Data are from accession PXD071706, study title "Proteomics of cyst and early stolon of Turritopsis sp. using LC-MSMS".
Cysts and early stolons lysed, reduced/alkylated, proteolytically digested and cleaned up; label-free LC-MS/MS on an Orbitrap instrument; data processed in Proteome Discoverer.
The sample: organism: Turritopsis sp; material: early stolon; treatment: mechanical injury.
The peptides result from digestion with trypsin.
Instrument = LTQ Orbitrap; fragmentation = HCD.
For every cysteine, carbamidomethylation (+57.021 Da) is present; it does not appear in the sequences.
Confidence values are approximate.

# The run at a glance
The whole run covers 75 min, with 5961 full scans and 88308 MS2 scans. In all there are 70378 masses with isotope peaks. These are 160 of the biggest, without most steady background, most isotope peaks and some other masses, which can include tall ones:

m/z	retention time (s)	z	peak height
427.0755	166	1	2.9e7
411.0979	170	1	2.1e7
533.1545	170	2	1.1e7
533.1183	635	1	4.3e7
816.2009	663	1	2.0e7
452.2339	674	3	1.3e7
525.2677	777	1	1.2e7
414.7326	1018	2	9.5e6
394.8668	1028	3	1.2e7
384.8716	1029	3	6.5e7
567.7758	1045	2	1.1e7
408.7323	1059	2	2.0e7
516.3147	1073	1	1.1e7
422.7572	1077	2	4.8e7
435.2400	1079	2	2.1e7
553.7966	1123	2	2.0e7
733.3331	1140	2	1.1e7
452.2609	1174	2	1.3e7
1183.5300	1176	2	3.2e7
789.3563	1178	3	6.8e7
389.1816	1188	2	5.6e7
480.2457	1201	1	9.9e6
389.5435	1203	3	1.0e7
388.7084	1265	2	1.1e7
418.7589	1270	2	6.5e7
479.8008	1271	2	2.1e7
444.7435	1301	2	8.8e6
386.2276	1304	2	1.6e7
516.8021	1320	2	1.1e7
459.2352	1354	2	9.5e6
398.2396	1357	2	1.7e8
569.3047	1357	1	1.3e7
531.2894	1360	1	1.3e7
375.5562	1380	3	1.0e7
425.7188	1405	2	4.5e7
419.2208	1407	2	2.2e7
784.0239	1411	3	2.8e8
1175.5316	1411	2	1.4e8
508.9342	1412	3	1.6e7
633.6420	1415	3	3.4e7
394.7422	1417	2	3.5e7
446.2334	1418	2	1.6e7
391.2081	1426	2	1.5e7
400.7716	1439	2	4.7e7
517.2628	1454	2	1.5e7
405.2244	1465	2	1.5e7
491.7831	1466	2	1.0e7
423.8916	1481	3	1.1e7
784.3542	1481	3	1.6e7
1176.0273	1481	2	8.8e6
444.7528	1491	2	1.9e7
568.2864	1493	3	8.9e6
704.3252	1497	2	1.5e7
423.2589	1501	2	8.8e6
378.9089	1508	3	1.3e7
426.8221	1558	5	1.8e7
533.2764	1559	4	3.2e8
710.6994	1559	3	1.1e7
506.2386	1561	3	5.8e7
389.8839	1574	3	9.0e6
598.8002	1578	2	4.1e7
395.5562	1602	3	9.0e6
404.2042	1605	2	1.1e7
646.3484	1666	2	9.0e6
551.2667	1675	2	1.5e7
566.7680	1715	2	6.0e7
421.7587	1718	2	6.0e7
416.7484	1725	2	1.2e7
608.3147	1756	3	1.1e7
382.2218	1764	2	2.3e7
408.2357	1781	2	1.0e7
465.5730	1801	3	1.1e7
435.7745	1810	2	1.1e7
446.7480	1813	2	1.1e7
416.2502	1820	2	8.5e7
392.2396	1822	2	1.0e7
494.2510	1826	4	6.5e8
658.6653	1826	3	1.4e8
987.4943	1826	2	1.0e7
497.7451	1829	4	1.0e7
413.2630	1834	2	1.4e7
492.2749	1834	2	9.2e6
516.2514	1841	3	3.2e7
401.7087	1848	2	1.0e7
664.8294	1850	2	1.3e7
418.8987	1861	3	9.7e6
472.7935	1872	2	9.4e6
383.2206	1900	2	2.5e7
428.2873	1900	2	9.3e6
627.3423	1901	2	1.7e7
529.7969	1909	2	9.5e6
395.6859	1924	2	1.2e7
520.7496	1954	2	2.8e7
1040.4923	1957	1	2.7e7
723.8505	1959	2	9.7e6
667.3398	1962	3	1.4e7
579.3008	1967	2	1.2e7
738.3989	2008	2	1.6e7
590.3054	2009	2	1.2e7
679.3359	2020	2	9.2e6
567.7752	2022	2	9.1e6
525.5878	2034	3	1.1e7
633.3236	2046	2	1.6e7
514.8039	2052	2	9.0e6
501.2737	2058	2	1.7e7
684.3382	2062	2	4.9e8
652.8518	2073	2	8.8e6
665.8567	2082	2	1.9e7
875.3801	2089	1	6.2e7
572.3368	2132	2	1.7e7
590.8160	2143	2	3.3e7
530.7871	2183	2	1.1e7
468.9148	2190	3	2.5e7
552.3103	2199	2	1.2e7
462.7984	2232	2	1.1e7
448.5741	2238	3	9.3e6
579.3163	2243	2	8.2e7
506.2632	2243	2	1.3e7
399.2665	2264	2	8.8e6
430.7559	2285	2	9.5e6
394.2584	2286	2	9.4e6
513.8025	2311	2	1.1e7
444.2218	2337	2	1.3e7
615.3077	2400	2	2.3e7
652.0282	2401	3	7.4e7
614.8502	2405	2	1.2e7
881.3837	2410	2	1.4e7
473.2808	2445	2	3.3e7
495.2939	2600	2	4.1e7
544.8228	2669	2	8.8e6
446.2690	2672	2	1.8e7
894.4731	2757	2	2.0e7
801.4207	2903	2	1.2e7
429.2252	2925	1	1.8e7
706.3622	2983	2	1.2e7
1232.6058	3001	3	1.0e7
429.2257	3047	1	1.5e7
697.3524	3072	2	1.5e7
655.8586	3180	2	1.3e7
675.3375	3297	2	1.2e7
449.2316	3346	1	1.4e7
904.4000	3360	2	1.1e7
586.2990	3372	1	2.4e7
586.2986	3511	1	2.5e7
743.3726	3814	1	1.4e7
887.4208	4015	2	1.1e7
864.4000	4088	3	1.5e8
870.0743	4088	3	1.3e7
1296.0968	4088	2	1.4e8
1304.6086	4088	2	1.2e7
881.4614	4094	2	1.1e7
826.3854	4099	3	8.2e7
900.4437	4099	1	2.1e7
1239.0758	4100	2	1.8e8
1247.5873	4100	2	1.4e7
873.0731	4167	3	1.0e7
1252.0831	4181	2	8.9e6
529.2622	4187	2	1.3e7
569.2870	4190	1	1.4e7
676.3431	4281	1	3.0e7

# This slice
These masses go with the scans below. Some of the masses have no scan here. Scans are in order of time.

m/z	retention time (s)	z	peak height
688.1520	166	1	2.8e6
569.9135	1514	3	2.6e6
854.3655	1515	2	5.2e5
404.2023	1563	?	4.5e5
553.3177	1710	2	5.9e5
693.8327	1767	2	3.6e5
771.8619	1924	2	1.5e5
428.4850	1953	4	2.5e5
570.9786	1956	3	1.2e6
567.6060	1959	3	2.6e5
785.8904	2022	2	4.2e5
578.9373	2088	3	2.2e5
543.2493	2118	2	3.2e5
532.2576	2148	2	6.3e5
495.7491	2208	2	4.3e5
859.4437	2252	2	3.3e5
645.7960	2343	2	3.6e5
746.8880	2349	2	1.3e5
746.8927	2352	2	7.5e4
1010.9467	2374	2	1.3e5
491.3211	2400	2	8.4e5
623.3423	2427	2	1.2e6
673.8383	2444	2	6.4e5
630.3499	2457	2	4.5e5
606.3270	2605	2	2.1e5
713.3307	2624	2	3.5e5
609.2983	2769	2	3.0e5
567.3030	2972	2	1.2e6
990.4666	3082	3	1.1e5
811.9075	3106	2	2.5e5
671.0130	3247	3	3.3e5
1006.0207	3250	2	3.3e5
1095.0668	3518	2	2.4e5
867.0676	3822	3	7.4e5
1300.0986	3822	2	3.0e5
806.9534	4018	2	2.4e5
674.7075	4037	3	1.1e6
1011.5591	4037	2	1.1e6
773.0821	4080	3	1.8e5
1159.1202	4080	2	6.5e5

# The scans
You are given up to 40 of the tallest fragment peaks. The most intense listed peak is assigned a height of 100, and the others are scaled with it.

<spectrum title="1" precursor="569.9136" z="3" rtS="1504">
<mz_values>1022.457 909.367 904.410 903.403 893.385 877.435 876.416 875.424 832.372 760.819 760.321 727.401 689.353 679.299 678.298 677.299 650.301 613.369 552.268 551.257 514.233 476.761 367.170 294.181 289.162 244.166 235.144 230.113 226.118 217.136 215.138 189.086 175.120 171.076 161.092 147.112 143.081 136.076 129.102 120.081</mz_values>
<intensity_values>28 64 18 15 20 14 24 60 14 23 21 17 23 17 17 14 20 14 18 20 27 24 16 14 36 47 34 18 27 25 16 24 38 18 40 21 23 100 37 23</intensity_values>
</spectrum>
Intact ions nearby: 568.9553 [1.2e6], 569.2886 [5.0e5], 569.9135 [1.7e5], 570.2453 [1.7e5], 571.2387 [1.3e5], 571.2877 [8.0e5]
Ion assignments: 175.120: y1 +R, 289.162: y2 +N, 551.257: y4 +FD, 909.367: y8, 1022.457: y9 +L, 760.321: y14^2, 189.086: b2 +ST, 679.299: y12-H2O^2, 171.076: b2-H2O, 161.092: a2, 120.081: immonium F, 760.819: y14^2 M+1
Top candidate: STSGDTHLGGEDFDNR
Est. probability: 0.90

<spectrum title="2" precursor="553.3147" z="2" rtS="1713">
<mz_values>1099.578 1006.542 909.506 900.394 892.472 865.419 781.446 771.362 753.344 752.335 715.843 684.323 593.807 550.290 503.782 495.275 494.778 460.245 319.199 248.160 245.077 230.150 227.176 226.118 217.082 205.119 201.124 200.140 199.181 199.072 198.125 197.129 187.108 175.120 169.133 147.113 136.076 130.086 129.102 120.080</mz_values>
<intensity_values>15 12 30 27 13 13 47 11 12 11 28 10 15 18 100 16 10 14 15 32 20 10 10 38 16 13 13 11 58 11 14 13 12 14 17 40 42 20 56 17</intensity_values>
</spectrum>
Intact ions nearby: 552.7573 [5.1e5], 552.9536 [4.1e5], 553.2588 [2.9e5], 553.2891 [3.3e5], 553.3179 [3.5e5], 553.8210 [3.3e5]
Ion assignments: 147.113: y1 +K, 248.160: y2 +T, 319.199: y3 +A, 781.446: y7, 909.506: y8 +Q, 503.782: y9^2 +P, 197.129: b2 +VP, 129.102: y1-H2O, 130.086: y1-NH3, 230.150: y2-H2O, 892.472: y8-NH3, 494.778: y9-H2O^2, 495.275: y9-NH3^2, 169.133: a2, 198.125: int. PQ-CO, 226.118: int. PQ, 136.076: immonium Y
Top candidate: VPQSYVLATK
Est. probability: 0.99

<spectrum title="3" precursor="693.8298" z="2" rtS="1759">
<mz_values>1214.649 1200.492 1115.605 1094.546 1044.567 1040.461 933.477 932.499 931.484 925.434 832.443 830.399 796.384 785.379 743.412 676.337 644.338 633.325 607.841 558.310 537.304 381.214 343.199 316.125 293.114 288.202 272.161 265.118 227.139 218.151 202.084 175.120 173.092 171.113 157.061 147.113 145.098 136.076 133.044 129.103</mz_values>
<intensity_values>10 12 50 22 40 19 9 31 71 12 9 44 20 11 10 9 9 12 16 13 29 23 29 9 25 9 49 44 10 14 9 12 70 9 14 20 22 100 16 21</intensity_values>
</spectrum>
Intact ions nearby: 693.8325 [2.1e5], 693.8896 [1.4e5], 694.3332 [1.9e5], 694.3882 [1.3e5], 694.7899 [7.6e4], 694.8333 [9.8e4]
Ion assignments: 147.113: y1 +K, 218.151: y2 +A, 381.214: y3 +Y, 537.304: y5 +GV, 1094.546: y10, 293.114: b2 +YE, 129.103: y1-H2O, 265.118: a2, 316.125: int. NSN, 136.076: immonium Y
Top candidate: YENSNEIGVYAK
Est. probability: 0.90

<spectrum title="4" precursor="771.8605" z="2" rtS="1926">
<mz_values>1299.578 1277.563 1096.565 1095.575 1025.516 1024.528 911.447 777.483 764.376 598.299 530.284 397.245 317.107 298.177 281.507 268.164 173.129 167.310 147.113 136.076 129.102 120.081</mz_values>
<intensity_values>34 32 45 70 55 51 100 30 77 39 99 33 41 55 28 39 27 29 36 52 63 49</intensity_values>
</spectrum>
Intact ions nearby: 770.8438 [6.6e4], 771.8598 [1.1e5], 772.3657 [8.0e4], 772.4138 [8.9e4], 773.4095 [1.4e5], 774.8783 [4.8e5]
Ion assignments: 147.113: y1 +K, 764.376: y7, 911.447: y8 +F, 1024.528: y9 +L, 1095.575: y10 +A, 317.107: b3 +DSN, 129.102: y1-H2O, 120.081: immonium F
Top candidate: DSNMALFGSDTEKK
Est. probability: 0.90

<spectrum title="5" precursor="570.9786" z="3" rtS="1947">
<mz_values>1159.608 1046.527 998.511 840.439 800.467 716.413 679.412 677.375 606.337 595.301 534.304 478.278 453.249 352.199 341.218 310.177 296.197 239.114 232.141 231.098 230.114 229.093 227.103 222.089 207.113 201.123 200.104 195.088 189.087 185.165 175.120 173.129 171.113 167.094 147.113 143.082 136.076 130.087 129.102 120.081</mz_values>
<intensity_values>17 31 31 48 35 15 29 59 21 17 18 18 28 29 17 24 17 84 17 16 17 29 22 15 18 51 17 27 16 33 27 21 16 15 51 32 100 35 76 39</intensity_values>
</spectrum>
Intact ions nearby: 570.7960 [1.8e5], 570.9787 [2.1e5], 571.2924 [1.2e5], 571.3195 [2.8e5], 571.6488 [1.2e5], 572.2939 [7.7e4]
Ion assignments: 147.113: y1 +K, 310.177: y2 +Y, 716.413: y6, 1046.527: y9 +DTN, 1159.608: y10 +I, 239.114: b2 +TH, 352.199: b3 +L, 453.249: b4 +T, 595.301: b11^2, 129.102: y1-H2O, 130.087: y1-NH3, 534.304: b5-H2O, 136.076: immonium Y
Top candidate: THLTVIDTNGHVLYK
Est. probability: 0.99

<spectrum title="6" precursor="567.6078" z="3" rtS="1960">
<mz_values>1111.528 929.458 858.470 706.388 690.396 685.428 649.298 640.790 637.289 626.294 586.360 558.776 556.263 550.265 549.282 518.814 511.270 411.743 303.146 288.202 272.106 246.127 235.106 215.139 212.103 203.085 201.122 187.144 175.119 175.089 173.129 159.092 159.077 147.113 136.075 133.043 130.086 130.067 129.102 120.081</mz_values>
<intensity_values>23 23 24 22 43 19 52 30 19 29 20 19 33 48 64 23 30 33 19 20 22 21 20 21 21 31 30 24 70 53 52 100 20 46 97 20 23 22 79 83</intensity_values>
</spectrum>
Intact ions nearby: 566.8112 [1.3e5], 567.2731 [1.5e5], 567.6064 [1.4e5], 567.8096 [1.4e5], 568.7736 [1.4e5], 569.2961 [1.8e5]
Ion assignments: 175.119: y1 +R, 511.270: y4 +HQA, 626.294: y5 +D, 1111.528: y10, 556.263: y10^2, 649.298: y11^2 +W, 203.085: b2 +MA, 640.790: y11-NH3^2, 272.106: b3-H2O, 175.089: a2, 159.092: immonium W
Top candidate: MASLWGTNNVDHQAR isolated at M+1
Est. probability: 0.90

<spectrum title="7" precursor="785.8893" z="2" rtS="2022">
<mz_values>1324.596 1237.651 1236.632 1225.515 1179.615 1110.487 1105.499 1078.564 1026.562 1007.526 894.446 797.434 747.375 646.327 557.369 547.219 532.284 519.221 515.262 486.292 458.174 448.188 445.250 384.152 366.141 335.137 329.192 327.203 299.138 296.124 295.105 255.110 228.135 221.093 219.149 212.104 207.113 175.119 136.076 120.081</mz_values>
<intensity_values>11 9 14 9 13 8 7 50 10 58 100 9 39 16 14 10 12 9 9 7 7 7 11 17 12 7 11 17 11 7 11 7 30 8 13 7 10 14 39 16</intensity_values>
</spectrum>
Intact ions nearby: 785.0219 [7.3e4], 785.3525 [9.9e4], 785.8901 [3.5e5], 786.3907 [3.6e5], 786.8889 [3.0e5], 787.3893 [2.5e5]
Ion assignments: 175.119: y1 +R, 445.250: y5, 532.284: y6 +S, 646.327: y7 +N, 747.375: y8 +T, 894.446: y9 +F, 1007.526: y10 +I, 1078.564: y11 +A, 1179.615: y12 +T, 1236.632: y13 +G, 221.093: b2 +YG, 335.137: b3 +N, 515.262: y6-NH3, 547.219: b6-NH3, 120.081: immonium F, 136.076: immonium Y
Top candidate: YGNGTAIFTNSGAAAR
Est. probability: 0.99

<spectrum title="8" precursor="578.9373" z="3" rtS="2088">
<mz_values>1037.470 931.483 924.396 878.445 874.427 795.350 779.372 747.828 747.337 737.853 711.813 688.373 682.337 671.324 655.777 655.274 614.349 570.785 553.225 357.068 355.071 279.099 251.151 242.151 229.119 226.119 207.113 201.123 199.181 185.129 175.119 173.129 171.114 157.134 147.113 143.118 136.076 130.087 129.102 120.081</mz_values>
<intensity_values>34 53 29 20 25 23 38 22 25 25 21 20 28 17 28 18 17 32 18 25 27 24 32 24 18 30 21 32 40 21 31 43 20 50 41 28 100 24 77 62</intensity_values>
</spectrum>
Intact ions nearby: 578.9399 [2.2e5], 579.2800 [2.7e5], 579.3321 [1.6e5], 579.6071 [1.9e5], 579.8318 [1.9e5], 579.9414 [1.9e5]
Ion assignments: 147.113: y1 +K, 671.324: y5, 655.274: y10^2, 711.813: y11^2 +I, 747.337: y12^2 +A, 242.151: b3 +AGI, 129.102: y1-H2O, 130.087: y1-NH3, 795.350: y13-NH3^2, 120.081: immonium F, 655.777: y10^2 M+1
Top candidate: AGIAIDDCTFHQCVK
Est. probability: 0.90

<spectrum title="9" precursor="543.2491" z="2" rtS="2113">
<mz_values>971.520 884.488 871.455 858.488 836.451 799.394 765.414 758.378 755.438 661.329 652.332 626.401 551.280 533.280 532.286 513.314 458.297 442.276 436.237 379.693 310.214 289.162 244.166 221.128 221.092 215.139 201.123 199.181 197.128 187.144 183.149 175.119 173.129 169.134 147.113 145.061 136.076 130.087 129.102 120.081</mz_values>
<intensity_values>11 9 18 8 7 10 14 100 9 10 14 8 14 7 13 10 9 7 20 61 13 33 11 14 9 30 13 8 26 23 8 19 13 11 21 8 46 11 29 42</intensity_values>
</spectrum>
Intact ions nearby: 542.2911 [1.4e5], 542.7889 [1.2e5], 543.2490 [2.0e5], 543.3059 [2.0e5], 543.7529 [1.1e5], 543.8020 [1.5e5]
Ion assignments: 147.113: y1 +K, 551.280: y5, 652.332: y6 +T, 799.394: y7 +F, 129.102: y1-H2O, 130.087: y1-NH3, 533.280: y5-H2O, 145.061: a2, 120.081: immonium F
Top candidate: DGNFTAFADK
Est. probability: 0.90

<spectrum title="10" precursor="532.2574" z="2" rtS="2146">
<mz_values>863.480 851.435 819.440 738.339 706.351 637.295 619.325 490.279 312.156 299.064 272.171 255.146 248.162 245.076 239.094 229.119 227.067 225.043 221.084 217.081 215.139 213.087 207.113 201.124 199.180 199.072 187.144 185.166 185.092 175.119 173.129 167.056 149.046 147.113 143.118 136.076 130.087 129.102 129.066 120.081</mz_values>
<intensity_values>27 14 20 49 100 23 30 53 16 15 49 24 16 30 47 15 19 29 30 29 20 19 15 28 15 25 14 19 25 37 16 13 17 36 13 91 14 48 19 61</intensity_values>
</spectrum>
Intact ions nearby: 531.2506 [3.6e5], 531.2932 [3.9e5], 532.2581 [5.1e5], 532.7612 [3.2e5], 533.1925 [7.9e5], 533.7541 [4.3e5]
Ion assignments: 175.119: y1 +R, 272.171: y2 +P, 490.279: y4 +FA, 619.325: y5 +E, 706.351: y6 +S, 819.440: y7 +I, 245.076: b2 +ED, 255.146: y2-NH3, 227.067: b2-H2O, 217.081: a2, 120.081: immonium F
Top candidate: EDISEFAPR
Est. probability: 0.99

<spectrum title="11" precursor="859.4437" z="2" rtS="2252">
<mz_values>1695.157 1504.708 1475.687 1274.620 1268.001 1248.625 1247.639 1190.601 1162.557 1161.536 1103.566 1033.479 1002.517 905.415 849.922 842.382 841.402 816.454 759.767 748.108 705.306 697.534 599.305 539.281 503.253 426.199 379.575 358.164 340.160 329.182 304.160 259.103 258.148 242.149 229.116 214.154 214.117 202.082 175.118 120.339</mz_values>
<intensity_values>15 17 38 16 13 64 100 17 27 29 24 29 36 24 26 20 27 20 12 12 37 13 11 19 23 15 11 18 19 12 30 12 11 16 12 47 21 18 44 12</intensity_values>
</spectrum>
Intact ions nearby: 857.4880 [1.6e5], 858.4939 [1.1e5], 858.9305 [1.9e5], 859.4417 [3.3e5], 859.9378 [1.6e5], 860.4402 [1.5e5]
Ion assignments: 175.118: y1 +R, 816.454: y7, 1002.517: y9 +AD, 1103.566: y10 +T, 1190.601: y11 +S, 214.117: b2 +VN, 340.160: b4-H2O, 259.103: int. NSG, 329.182: int. TQV
Top candidate: VNSGIGSTADLTQVEAR
Est. probability: 0.90

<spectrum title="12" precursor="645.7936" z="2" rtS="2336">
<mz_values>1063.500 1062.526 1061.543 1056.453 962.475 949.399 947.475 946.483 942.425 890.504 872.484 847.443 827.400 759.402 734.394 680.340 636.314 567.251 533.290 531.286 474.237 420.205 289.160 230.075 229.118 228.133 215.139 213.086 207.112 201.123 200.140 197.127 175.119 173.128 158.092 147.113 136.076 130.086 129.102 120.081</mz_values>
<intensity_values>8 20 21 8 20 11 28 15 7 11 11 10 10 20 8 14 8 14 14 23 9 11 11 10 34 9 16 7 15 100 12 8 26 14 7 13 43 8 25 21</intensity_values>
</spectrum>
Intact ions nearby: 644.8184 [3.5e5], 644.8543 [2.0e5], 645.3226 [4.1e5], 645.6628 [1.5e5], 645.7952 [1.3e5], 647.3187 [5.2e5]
Ion assignments: 175.119: y1 +R, 289.160: y3 +GG, 567.251: y5 +YD, 680.340: y6 +L, 827.400: y7 +F, 942.425: y8 +D, 158.092: y1-NH3, 207.112: a2, 230.075: int. DGG, 120.081: immonium F, 136.076: immonium Y
Top candidate: YANDFLYDGGR
Est. probability: 0.99

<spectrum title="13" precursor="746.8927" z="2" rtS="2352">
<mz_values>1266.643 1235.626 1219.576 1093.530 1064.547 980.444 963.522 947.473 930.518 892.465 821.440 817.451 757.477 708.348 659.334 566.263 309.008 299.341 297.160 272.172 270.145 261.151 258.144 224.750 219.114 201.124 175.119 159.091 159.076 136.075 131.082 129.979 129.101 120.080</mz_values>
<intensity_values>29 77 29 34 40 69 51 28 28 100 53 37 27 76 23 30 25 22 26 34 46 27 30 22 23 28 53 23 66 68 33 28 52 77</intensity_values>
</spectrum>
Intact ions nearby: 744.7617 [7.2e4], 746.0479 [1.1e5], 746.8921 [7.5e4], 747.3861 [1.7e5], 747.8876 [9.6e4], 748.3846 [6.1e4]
Ion assignments: 175.119: y1 +R, 272.172: y2 +P, 708.348: y5 +CIY, 821.440: y6 +I, 892.465: y7 +A, 963.522: y8 +A, 1064.547: y9 +T, 1235.626: y11 +GN, 159.076: b2 +SA, 258.144: b3 +V, 659.334: y12-NH3^2, 297.160: b4-H2O, 131.082: a2, 136.075: immonium Y
Top candidate: SAVGNTAAICIYPR
Est. probability: 0.90

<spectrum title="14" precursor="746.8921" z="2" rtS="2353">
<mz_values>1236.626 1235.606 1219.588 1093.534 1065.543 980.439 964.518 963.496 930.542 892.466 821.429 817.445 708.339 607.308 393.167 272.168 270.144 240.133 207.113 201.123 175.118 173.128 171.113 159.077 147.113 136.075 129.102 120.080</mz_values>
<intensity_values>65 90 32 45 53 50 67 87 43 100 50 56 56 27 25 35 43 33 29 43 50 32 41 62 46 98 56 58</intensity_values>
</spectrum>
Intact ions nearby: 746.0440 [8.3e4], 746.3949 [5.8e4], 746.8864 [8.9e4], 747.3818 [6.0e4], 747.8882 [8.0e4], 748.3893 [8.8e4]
Same precursor as scan 13 and at about the same time. Recurring here: that scan's b2, y1, y2, y5, y6, y7 and y11.
Ion assignments: 175.118: y1 +R, 272.168: y2 +P, 708.339: y5 +CIY, 821.429: y6 +I, 892.466: y7 +A, 963.496: y8 +A, 1235.606: y11 +GNT, 159.077: b2 +SA, 240.133: b3-H2O, 171.113: int. AV, 136.075: immonium Y
Top candidate: SAVGNTAAICIYPR
Est. probability: 0.99

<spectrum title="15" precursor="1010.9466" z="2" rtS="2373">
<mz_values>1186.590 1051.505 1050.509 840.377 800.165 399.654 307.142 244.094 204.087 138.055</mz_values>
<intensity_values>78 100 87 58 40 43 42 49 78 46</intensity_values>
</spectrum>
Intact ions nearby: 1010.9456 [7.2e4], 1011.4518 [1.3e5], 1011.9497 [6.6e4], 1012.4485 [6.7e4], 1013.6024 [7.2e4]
Ion assignments: 307.142: y2 +CK, 840.377: y7, 1050.509: y9 +PI, 244.094: b3 +GGE, 1051.505: y9 M+1
Top candidate: GGEYFDNTSPINGQAYCK
Est. probability: 0.60

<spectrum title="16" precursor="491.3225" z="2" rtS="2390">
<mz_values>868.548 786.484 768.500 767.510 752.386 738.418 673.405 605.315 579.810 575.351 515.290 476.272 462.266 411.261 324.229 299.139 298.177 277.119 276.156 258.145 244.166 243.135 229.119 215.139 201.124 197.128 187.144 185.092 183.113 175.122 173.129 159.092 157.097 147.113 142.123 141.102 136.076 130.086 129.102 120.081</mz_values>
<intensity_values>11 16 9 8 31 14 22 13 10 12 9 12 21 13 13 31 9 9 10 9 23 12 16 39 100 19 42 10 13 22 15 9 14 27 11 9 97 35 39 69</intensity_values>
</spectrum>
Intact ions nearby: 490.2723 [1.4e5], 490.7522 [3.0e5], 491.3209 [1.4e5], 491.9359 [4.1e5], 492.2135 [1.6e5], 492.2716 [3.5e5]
Ion assignments: 147.113: y1 +K, 244.166: y2 +P, 767.510: y7, 868.548: y8 +T, 215.139: b2 +IT, 129.102: y1-H2O, 130.086: y1-NH3, 197.128: b2-H2O, 187.144: a2, 298.177: int. SPL, 324.229: int. PLI, 411.261: int. SPLI
Top candidate: ITSPLIIPK
Est. probability: 0.98

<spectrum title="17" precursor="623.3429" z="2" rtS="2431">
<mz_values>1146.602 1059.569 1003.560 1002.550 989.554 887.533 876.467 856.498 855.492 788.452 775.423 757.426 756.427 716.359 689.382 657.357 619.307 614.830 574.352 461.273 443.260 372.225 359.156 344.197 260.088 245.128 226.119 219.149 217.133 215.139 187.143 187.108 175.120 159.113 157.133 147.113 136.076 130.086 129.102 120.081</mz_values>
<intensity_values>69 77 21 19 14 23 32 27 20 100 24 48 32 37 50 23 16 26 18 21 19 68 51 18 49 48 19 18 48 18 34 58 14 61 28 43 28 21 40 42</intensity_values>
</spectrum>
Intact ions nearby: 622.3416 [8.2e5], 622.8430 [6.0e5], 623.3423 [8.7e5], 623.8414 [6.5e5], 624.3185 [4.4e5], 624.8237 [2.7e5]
Ion assignments: 147.113: y1 +K, 461.273: y4 +NSL, 574.352: y5 +L, 689.382: y6 +D, 788.452: y7 +V, 1002.550: y9 +DV, 1059.569: y10 +G, 1146.602: y11 +S, 187.108: b2 +VS, 359.156: b4 +GD, 129.102: y1-H2O, 130.086: y1-NH3, 443.260: y4-H2O, 226.119: b3-H2O, 159.113: a2, 614.830: parent-NH3^2, 260.088: int. SGD, 1003.560: y9 M+1
Top candidate: VSGDVVDLNSLK
Est. probability: 0.99

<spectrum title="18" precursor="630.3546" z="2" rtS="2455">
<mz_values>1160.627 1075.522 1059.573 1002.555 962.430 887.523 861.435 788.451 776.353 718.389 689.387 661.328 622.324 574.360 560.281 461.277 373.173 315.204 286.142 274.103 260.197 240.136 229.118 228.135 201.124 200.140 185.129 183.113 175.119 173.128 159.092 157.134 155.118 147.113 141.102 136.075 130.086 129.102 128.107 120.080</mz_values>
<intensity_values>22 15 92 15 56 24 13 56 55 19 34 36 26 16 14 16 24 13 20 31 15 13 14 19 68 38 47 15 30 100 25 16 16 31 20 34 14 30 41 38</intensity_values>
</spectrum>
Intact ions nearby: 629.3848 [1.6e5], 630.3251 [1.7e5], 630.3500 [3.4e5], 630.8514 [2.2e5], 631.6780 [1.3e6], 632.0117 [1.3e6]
Ion assignments: none
Top candidate: no confident match

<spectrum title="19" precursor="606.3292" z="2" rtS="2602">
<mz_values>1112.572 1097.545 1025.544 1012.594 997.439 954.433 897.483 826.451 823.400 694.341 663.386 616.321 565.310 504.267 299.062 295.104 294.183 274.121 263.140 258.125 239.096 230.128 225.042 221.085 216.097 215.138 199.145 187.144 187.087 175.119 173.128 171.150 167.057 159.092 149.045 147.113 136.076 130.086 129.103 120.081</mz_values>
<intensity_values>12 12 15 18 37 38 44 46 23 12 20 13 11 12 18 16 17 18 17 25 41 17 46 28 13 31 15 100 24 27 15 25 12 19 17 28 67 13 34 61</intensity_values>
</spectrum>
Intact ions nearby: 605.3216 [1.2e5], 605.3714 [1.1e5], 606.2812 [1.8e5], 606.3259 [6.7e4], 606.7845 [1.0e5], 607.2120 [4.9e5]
Ion assignments: 175.119: y1 +R, 663.386: y5, 826.451: y6 +Y, 897.483: y7 +A, 1025.544: y8 +Q, 1112.572: y9 +S, 504.267: y8-H2O^2, 120.081: immonium F, 136.076: immonium Y
Top candidate: VSQAYFEVLR
Est. probability: 0.99

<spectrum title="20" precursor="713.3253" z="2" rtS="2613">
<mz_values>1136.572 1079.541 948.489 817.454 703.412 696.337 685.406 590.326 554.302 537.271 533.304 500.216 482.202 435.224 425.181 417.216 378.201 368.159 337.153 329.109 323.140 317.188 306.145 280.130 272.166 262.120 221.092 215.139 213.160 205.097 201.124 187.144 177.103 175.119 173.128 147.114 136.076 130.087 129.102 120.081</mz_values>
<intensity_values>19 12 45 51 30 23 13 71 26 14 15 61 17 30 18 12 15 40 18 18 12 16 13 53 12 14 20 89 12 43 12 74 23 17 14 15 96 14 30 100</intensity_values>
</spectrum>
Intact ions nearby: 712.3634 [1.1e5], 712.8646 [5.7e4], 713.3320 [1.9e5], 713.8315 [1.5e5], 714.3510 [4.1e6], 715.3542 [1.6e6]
Ion assignments: 175.119: y1 +R, 533.304: y5, 590.326: y6 +G, 703.412: y7 +L, 817.454: y8 +N, 948.489: y9 +M, 1079.541: y10 +M, 685.406: y7-H2O, 329.109: b4-H2O
Top candidate: DSSGMMNLGGSLTR
Est. probability: 0.99

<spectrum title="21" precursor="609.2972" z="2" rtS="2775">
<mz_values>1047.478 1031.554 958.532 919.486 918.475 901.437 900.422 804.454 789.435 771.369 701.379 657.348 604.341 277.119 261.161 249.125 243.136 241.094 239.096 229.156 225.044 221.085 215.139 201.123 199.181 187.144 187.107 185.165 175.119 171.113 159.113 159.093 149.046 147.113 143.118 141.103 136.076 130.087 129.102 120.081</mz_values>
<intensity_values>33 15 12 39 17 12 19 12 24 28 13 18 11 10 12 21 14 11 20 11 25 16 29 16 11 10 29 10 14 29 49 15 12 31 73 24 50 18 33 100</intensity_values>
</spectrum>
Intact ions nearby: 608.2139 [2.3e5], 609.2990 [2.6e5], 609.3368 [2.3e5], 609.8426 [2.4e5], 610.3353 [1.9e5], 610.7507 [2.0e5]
Ion assignments: 147.113: y1 +K, 771.369: y6, 1047.478: y8 +FE, 171.113: b2 +AV, 129.102: y1-H2O, 130.087: y1-NH3, 143.118: a2, 120.081: immonium F
Top candidate: AVFENFDTFK
Est. probability: 0.90

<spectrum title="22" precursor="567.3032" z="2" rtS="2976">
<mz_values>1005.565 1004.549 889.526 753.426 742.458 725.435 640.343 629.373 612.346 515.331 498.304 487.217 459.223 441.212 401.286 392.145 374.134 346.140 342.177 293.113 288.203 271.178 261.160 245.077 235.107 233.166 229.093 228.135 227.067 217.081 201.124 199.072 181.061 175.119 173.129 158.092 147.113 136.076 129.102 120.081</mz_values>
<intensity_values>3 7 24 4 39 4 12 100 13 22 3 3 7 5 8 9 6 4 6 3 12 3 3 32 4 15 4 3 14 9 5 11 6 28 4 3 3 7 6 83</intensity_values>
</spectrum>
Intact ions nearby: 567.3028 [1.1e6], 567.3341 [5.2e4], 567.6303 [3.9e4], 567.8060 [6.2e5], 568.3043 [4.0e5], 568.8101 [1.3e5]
Ion assignments: 175.119: y1 +R, 288.203: y2 +I, 401.286: y3 +L, 515.331: y4 +N, 629.373: y5 +N, 742.458: y6 +I, 889.526: y7 +F, 1004.549: y8 +D, 245.077: b2 +ED, 392.145: b3 +F, 158.092: y1-NH3, 271.178: y2-NH3, 498.304: y4-NH3, 612.346: y5-NH3, 725.435: y6-NH3, 227.067: b2-H2O, 374.134: b3-H2O, 487.217: b4-H2O, 217.081: a2, 228.135: int. IN, 229.093: int. NN, 233.166: int. FI-CO, 261.160: int. FI, 342.177: int. INN, 120.081: immonium F
Top candidate: EDFINNLIR
Est. probability: 0.99

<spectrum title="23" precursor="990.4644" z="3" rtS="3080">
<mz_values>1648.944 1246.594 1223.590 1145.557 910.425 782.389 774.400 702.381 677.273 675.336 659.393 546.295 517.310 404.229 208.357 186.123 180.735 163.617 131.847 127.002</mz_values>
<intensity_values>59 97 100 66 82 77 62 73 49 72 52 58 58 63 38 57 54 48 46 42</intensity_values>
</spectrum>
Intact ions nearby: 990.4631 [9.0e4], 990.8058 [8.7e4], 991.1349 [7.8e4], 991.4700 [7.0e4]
Ion assignments: none
Top candidate: unassigned

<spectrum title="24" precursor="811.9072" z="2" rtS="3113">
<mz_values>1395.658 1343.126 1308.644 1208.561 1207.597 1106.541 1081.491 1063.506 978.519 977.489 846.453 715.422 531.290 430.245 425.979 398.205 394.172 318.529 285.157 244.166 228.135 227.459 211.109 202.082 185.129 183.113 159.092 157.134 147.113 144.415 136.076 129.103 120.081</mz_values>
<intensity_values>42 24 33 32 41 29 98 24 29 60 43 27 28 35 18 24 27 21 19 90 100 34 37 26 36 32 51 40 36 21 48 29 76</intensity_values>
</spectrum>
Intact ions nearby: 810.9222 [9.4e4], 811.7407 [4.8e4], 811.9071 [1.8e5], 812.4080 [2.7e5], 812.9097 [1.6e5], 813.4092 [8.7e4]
Ion assignments: 147.113: y1 +K, 244.166: y2 +P, 430.245: y3 +W, 531.290: y4 +T, 715.422: y6 +AI, 846.453: y7 +M, 977.489: y8 +M, 1106.541: y9 +E, 1207.597: y10 +T, 1308.644: y11 +T, 1395.658: y12 +S, 228.135: b2 +LN, 129.103: y1-H2O, 211.109: b2-NH3, 398.205: b4-H2O, 157.134: int. AI-CO, 185.129: int. AI, 202.082: int. NS, 159.092: immonium W
Top candidate: LNSTTEMMAITWPK
Est. probability: 0.99

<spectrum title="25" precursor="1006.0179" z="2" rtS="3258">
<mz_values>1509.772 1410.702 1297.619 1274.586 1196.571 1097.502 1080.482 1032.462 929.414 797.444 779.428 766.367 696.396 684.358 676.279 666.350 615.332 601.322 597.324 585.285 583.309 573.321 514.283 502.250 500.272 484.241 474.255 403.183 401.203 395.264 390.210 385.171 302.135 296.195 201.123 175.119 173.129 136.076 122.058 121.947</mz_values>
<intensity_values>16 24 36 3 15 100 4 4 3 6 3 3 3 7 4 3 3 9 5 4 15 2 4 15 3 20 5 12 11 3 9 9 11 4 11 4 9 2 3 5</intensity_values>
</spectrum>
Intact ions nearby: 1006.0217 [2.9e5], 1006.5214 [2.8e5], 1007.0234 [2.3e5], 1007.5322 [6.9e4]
Ion assignments: none
Top candidate: no confident match

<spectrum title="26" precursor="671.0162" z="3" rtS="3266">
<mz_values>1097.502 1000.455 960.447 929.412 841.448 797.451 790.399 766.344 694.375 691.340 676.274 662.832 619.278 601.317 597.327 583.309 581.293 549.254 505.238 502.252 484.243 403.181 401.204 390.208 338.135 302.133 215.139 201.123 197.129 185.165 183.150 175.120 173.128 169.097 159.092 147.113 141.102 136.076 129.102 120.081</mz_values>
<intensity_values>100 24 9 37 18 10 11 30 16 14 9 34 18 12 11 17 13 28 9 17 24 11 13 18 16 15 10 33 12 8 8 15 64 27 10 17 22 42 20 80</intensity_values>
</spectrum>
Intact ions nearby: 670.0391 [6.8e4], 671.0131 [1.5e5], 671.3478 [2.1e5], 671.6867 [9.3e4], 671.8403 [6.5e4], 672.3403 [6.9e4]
Ion assignments: none
Top candidate: no peptide assigned

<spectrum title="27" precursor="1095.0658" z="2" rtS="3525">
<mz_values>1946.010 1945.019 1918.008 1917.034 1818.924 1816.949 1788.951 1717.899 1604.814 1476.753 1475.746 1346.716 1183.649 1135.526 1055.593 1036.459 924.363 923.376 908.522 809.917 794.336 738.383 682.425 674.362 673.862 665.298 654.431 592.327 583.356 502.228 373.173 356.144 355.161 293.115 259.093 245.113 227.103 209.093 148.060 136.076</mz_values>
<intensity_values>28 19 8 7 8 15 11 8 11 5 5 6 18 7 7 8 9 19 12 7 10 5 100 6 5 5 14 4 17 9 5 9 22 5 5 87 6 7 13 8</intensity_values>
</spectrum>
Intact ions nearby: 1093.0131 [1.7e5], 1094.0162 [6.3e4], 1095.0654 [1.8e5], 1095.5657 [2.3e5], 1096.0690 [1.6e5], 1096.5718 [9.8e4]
Ion assignments: 148.060: y1 +E, 245.113: y2 +P, 373.173: y3 +Q, 583.356: b5, 682.425: b6 +V, 908.522: b8 +PE, 1055.593: b9 +F, 1183.649: b10 +Q, 592.327: b10^2, 1346.716: b11 +Y, 673.862: b11^2, 1475.746: b12 +E, 738.383: b12^2, 1604.814: b13 +E, 1717.899: b14 +L, 1816.949: b15 +V, 1945.019: b16 +Q, 227.103: y2-H2O, 355.161: y3-H2O, 356.144: y3-NH3, 654.431: a6, 1788.951: a15, 259.093: int. EE, 293.115: int. YE, 502.228: int. PEFQ, 665.298: int. PEFQY, 794.336: int. PEFQYE, 136.076: immonium Y, 674.362: b11^2 M+1, 1476.753: b12 M+1, 1946.010: b16 M+1
Top candidate: RVEVVVPEFQYEELVQPE
Est. probability: 0.99

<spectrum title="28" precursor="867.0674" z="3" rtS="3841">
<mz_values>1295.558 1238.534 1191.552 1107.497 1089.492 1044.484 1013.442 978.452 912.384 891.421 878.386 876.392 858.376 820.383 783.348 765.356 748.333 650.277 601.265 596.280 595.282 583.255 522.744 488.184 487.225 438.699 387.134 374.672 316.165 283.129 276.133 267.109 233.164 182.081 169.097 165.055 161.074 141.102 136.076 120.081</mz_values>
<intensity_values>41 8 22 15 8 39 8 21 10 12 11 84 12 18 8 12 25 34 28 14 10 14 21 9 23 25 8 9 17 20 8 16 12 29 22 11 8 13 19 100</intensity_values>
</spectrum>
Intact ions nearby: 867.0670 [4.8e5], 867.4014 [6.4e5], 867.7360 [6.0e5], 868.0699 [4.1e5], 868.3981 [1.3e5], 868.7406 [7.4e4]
Ion assignments: 182.081: y1 +Y, 283.129: y2 +T, 650.277: y5 +HET, 820.383: y7 +GI, 891.421: y8 +A, 1238.534: y11 +M[Oxidation]EA, 1295.558: y12 +G, 387.134: b3 +CPE, 120.081: immonium F, 136.076: immonium Y
Top candidate: CPEVLFQPSFVGM[Oxidation]EAAGIHETTY
Est. probability: 0.90

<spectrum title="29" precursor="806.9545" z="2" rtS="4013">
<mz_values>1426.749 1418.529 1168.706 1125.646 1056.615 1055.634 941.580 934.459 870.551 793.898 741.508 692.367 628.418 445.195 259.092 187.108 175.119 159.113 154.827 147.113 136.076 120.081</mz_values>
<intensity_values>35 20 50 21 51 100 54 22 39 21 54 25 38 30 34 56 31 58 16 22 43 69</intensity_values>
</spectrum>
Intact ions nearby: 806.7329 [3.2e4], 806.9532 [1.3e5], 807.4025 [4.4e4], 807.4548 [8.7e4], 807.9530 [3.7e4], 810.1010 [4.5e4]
Ion assignments: 175.119: y1 +R, 628.418: y5, 741.508: y6 +L, 870.551: y7 +E, 941.580: y8 +A, 1055.634: y9 +N, 1168.706: y10 +L, 187.108: b2 +SV, 445.195: b4 +EE, 159.113: a2, 259.092: int. EE
Top candidate: SVEELNAELLNLLR
Est. probability: 0.99

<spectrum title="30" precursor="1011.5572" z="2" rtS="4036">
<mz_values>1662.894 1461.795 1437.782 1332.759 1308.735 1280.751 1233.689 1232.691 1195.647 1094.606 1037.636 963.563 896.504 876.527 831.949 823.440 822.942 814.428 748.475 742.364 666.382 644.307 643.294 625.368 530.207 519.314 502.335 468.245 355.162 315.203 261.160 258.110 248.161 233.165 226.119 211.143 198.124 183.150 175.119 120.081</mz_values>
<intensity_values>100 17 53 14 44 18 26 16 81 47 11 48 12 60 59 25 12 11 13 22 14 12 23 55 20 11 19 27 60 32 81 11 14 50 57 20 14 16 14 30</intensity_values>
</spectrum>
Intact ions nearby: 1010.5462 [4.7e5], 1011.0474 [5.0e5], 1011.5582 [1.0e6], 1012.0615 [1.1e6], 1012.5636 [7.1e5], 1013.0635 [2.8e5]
Ion assignments: 175.119: y1 +R, 502.335: y4 +TII, 748.475: y6 +FV, 876.527: y7 +Q, 963.563: y8 +S, 1094.606: y9 +M, 1195.647: y10 +T, 1308.735: y11 +L, 1437.782: y12 +E, 1662.894: y14 +PQ, 831.949: y14^2, 261.160: b2 +FL, 822.942: y14-H2O^2, 823.440: y14-NH3^2, 233.165: a2, 198.124: int. PQ-CO, 226.119: int. PQ, 258.110: int. QE, 355.162: int. PQE, 468.245: int. PQEL, 120.081: immonium F
Top candidate: FLVPQELTMSQFVTIIR
Est. probability: 0.99

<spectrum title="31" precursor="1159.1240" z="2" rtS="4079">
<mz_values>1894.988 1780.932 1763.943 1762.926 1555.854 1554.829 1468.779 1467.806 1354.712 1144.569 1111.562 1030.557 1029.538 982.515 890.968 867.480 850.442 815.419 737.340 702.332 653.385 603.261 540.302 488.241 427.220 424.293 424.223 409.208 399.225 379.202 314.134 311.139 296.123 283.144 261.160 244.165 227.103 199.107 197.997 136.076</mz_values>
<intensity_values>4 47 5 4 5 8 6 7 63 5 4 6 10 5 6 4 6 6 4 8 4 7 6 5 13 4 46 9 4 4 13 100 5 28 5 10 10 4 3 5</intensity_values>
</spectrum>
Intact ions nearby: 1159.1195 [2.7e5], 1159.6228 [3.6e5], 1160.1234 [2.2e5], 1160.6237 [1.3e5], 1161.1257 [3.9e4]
Ion assignments: 244.165: y2 +PK, 488.241: y4 +DE, 603.261: y5 +D, 702.332: y6 +V, 815.419: y7 +L, 1029.538: y9 +TL, 1144.569: y10 +D, 1354.712: y12 +PL, 1467.806: y13 +L, 1554.829: y14 +S, 1780.932: y16 +PE, 890.968: y16^2, 311.139: b2 +YF, 424.223: b3 +I, 850.442: b7, 1762.926: y16-H2O, 283.144: a2, 199.107: int. PE-CO, 227.103: int. PE, 261.160: int. FI, 296.123: int. PES-H2O, 314.134: int. PES, 427.220: int. LPES, 540.302: int. PLDTL, 653.385: int. PLDTLL, 136.076: immonium Y, 1763.943: y16-H2O M+1
Top candidate: YFILPESLPLDTLLVDDEPK
Est. probability: 0.99

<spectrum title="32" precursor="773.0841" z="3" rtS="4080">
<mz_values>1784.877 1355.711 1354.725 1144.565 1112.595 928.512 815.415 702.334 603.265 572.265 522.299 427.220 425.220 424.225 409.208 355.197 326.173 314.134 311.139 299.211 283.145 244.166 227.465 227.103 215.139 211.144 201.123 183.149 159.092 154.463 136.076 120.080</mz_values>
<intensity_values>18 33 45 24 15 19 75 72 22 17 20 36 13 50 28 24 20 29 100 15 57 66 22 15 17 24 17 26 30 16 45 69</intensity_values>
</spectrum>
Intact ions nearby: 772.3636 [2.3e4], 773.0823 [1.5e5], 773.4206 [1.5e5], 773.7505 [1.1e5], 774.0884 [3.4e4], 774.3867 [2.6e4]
The same neutral mass as scan 31, at another charge and at about the same time. Recurring here: scan 31's b2, b3, y2, y5, y6, y7, y10 and y12.
Ion assignments: 244.166: y2 +PK, 603.265: y5 +DDE, 702.334: y6 +V, 815.415: y7 +L, 928.512: y8 +L, 1144.565: y10 +DT, 1354.725: y12 +PL, 311.139: b2 +YF, 424.225: b3 +I, 355.197: y3-H2O, 283.145: a2, 183.149: int. LP-CO, 201.123: int. SL, 211.144: int. LP, 215.139: int. TL, 227.103: int. PE, 314.134: int. PES, 326.173: int. PLD, 427.220: int. LPES, 120.080: immonium F, 136.076: immonium Y
Top candidate: YFILPESLPLDTLLVDDEPK
Est. probability: 0.90

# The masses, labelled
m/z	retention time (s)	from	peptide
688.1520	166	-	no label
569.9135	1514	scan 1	STSGDTHLGGEDFDNR
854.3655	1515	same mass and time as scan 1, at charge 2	STSGDTHLGGEDFDNR
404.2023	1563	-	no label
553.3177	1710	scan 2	VPQSYVLATK
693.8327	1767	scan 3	YENSNEIGVYAK
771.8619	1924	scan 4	DSNMALFGSDTEKK
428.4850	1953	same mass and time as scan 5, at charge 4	THLTVIDTNGHVLYK
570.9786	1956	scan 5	THLTVIDTNGHVLYK
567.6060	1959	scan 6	MASLWGTNNVDHQAR isolated at M+1
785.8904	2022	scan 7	YGNGTAIFTNSGAAAR
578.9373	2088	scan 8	AGIAIDDCTFHQCVK
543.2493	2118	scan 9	DGNFTAFADK
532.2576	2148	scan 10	EDISEFAPR
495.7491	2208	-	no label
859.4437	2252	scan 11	VNSGIGSTADLTQVEAR
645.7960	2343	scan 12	YANDFLYDGGR
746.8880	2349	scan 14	SAVGNTAAICIYPR
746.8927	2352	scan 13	SAVGNTAAICIYPR
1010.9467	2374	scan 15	GGEYFDNTSPINGQAYCK (uncertain)
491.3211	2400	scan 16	ITSPLIIPK
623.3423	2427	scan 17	VSGDVVDLNSLK
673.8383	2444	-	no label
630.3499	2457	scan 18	no label
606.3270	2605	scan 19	VSQAYFEVLR
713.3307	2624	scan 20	DSSGMMNLGGSLTR
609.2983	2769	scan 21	AVFENFDTFK
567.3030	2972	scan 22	EDFINNLIR
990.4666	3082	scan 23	no label
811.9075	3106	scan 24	LNSTTEMMAITWPK
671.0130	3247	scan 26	no label
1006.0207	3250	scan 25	no label
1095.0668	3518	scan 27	RVEVVVPEFQYEELVQPE
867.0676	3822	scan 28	CPEVLFQPSFVGM[Oxidation]EAAGIHETTY
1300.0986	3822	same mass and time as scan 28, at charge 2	CPEVLFQPSFVGM[Oxidation]EAAGIHETTY
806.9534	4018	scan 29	SVEELNAELLNLLR
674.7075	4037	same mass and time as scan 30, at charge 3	FLVPQELTMSQFVTIIR
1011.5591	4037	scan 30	FLVPQELTMSQFVTIIR
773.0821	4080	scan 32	YFILPESLPLDTLLVDDEPK
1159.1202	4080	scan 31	YFILPESLPLDTLLVDDEPK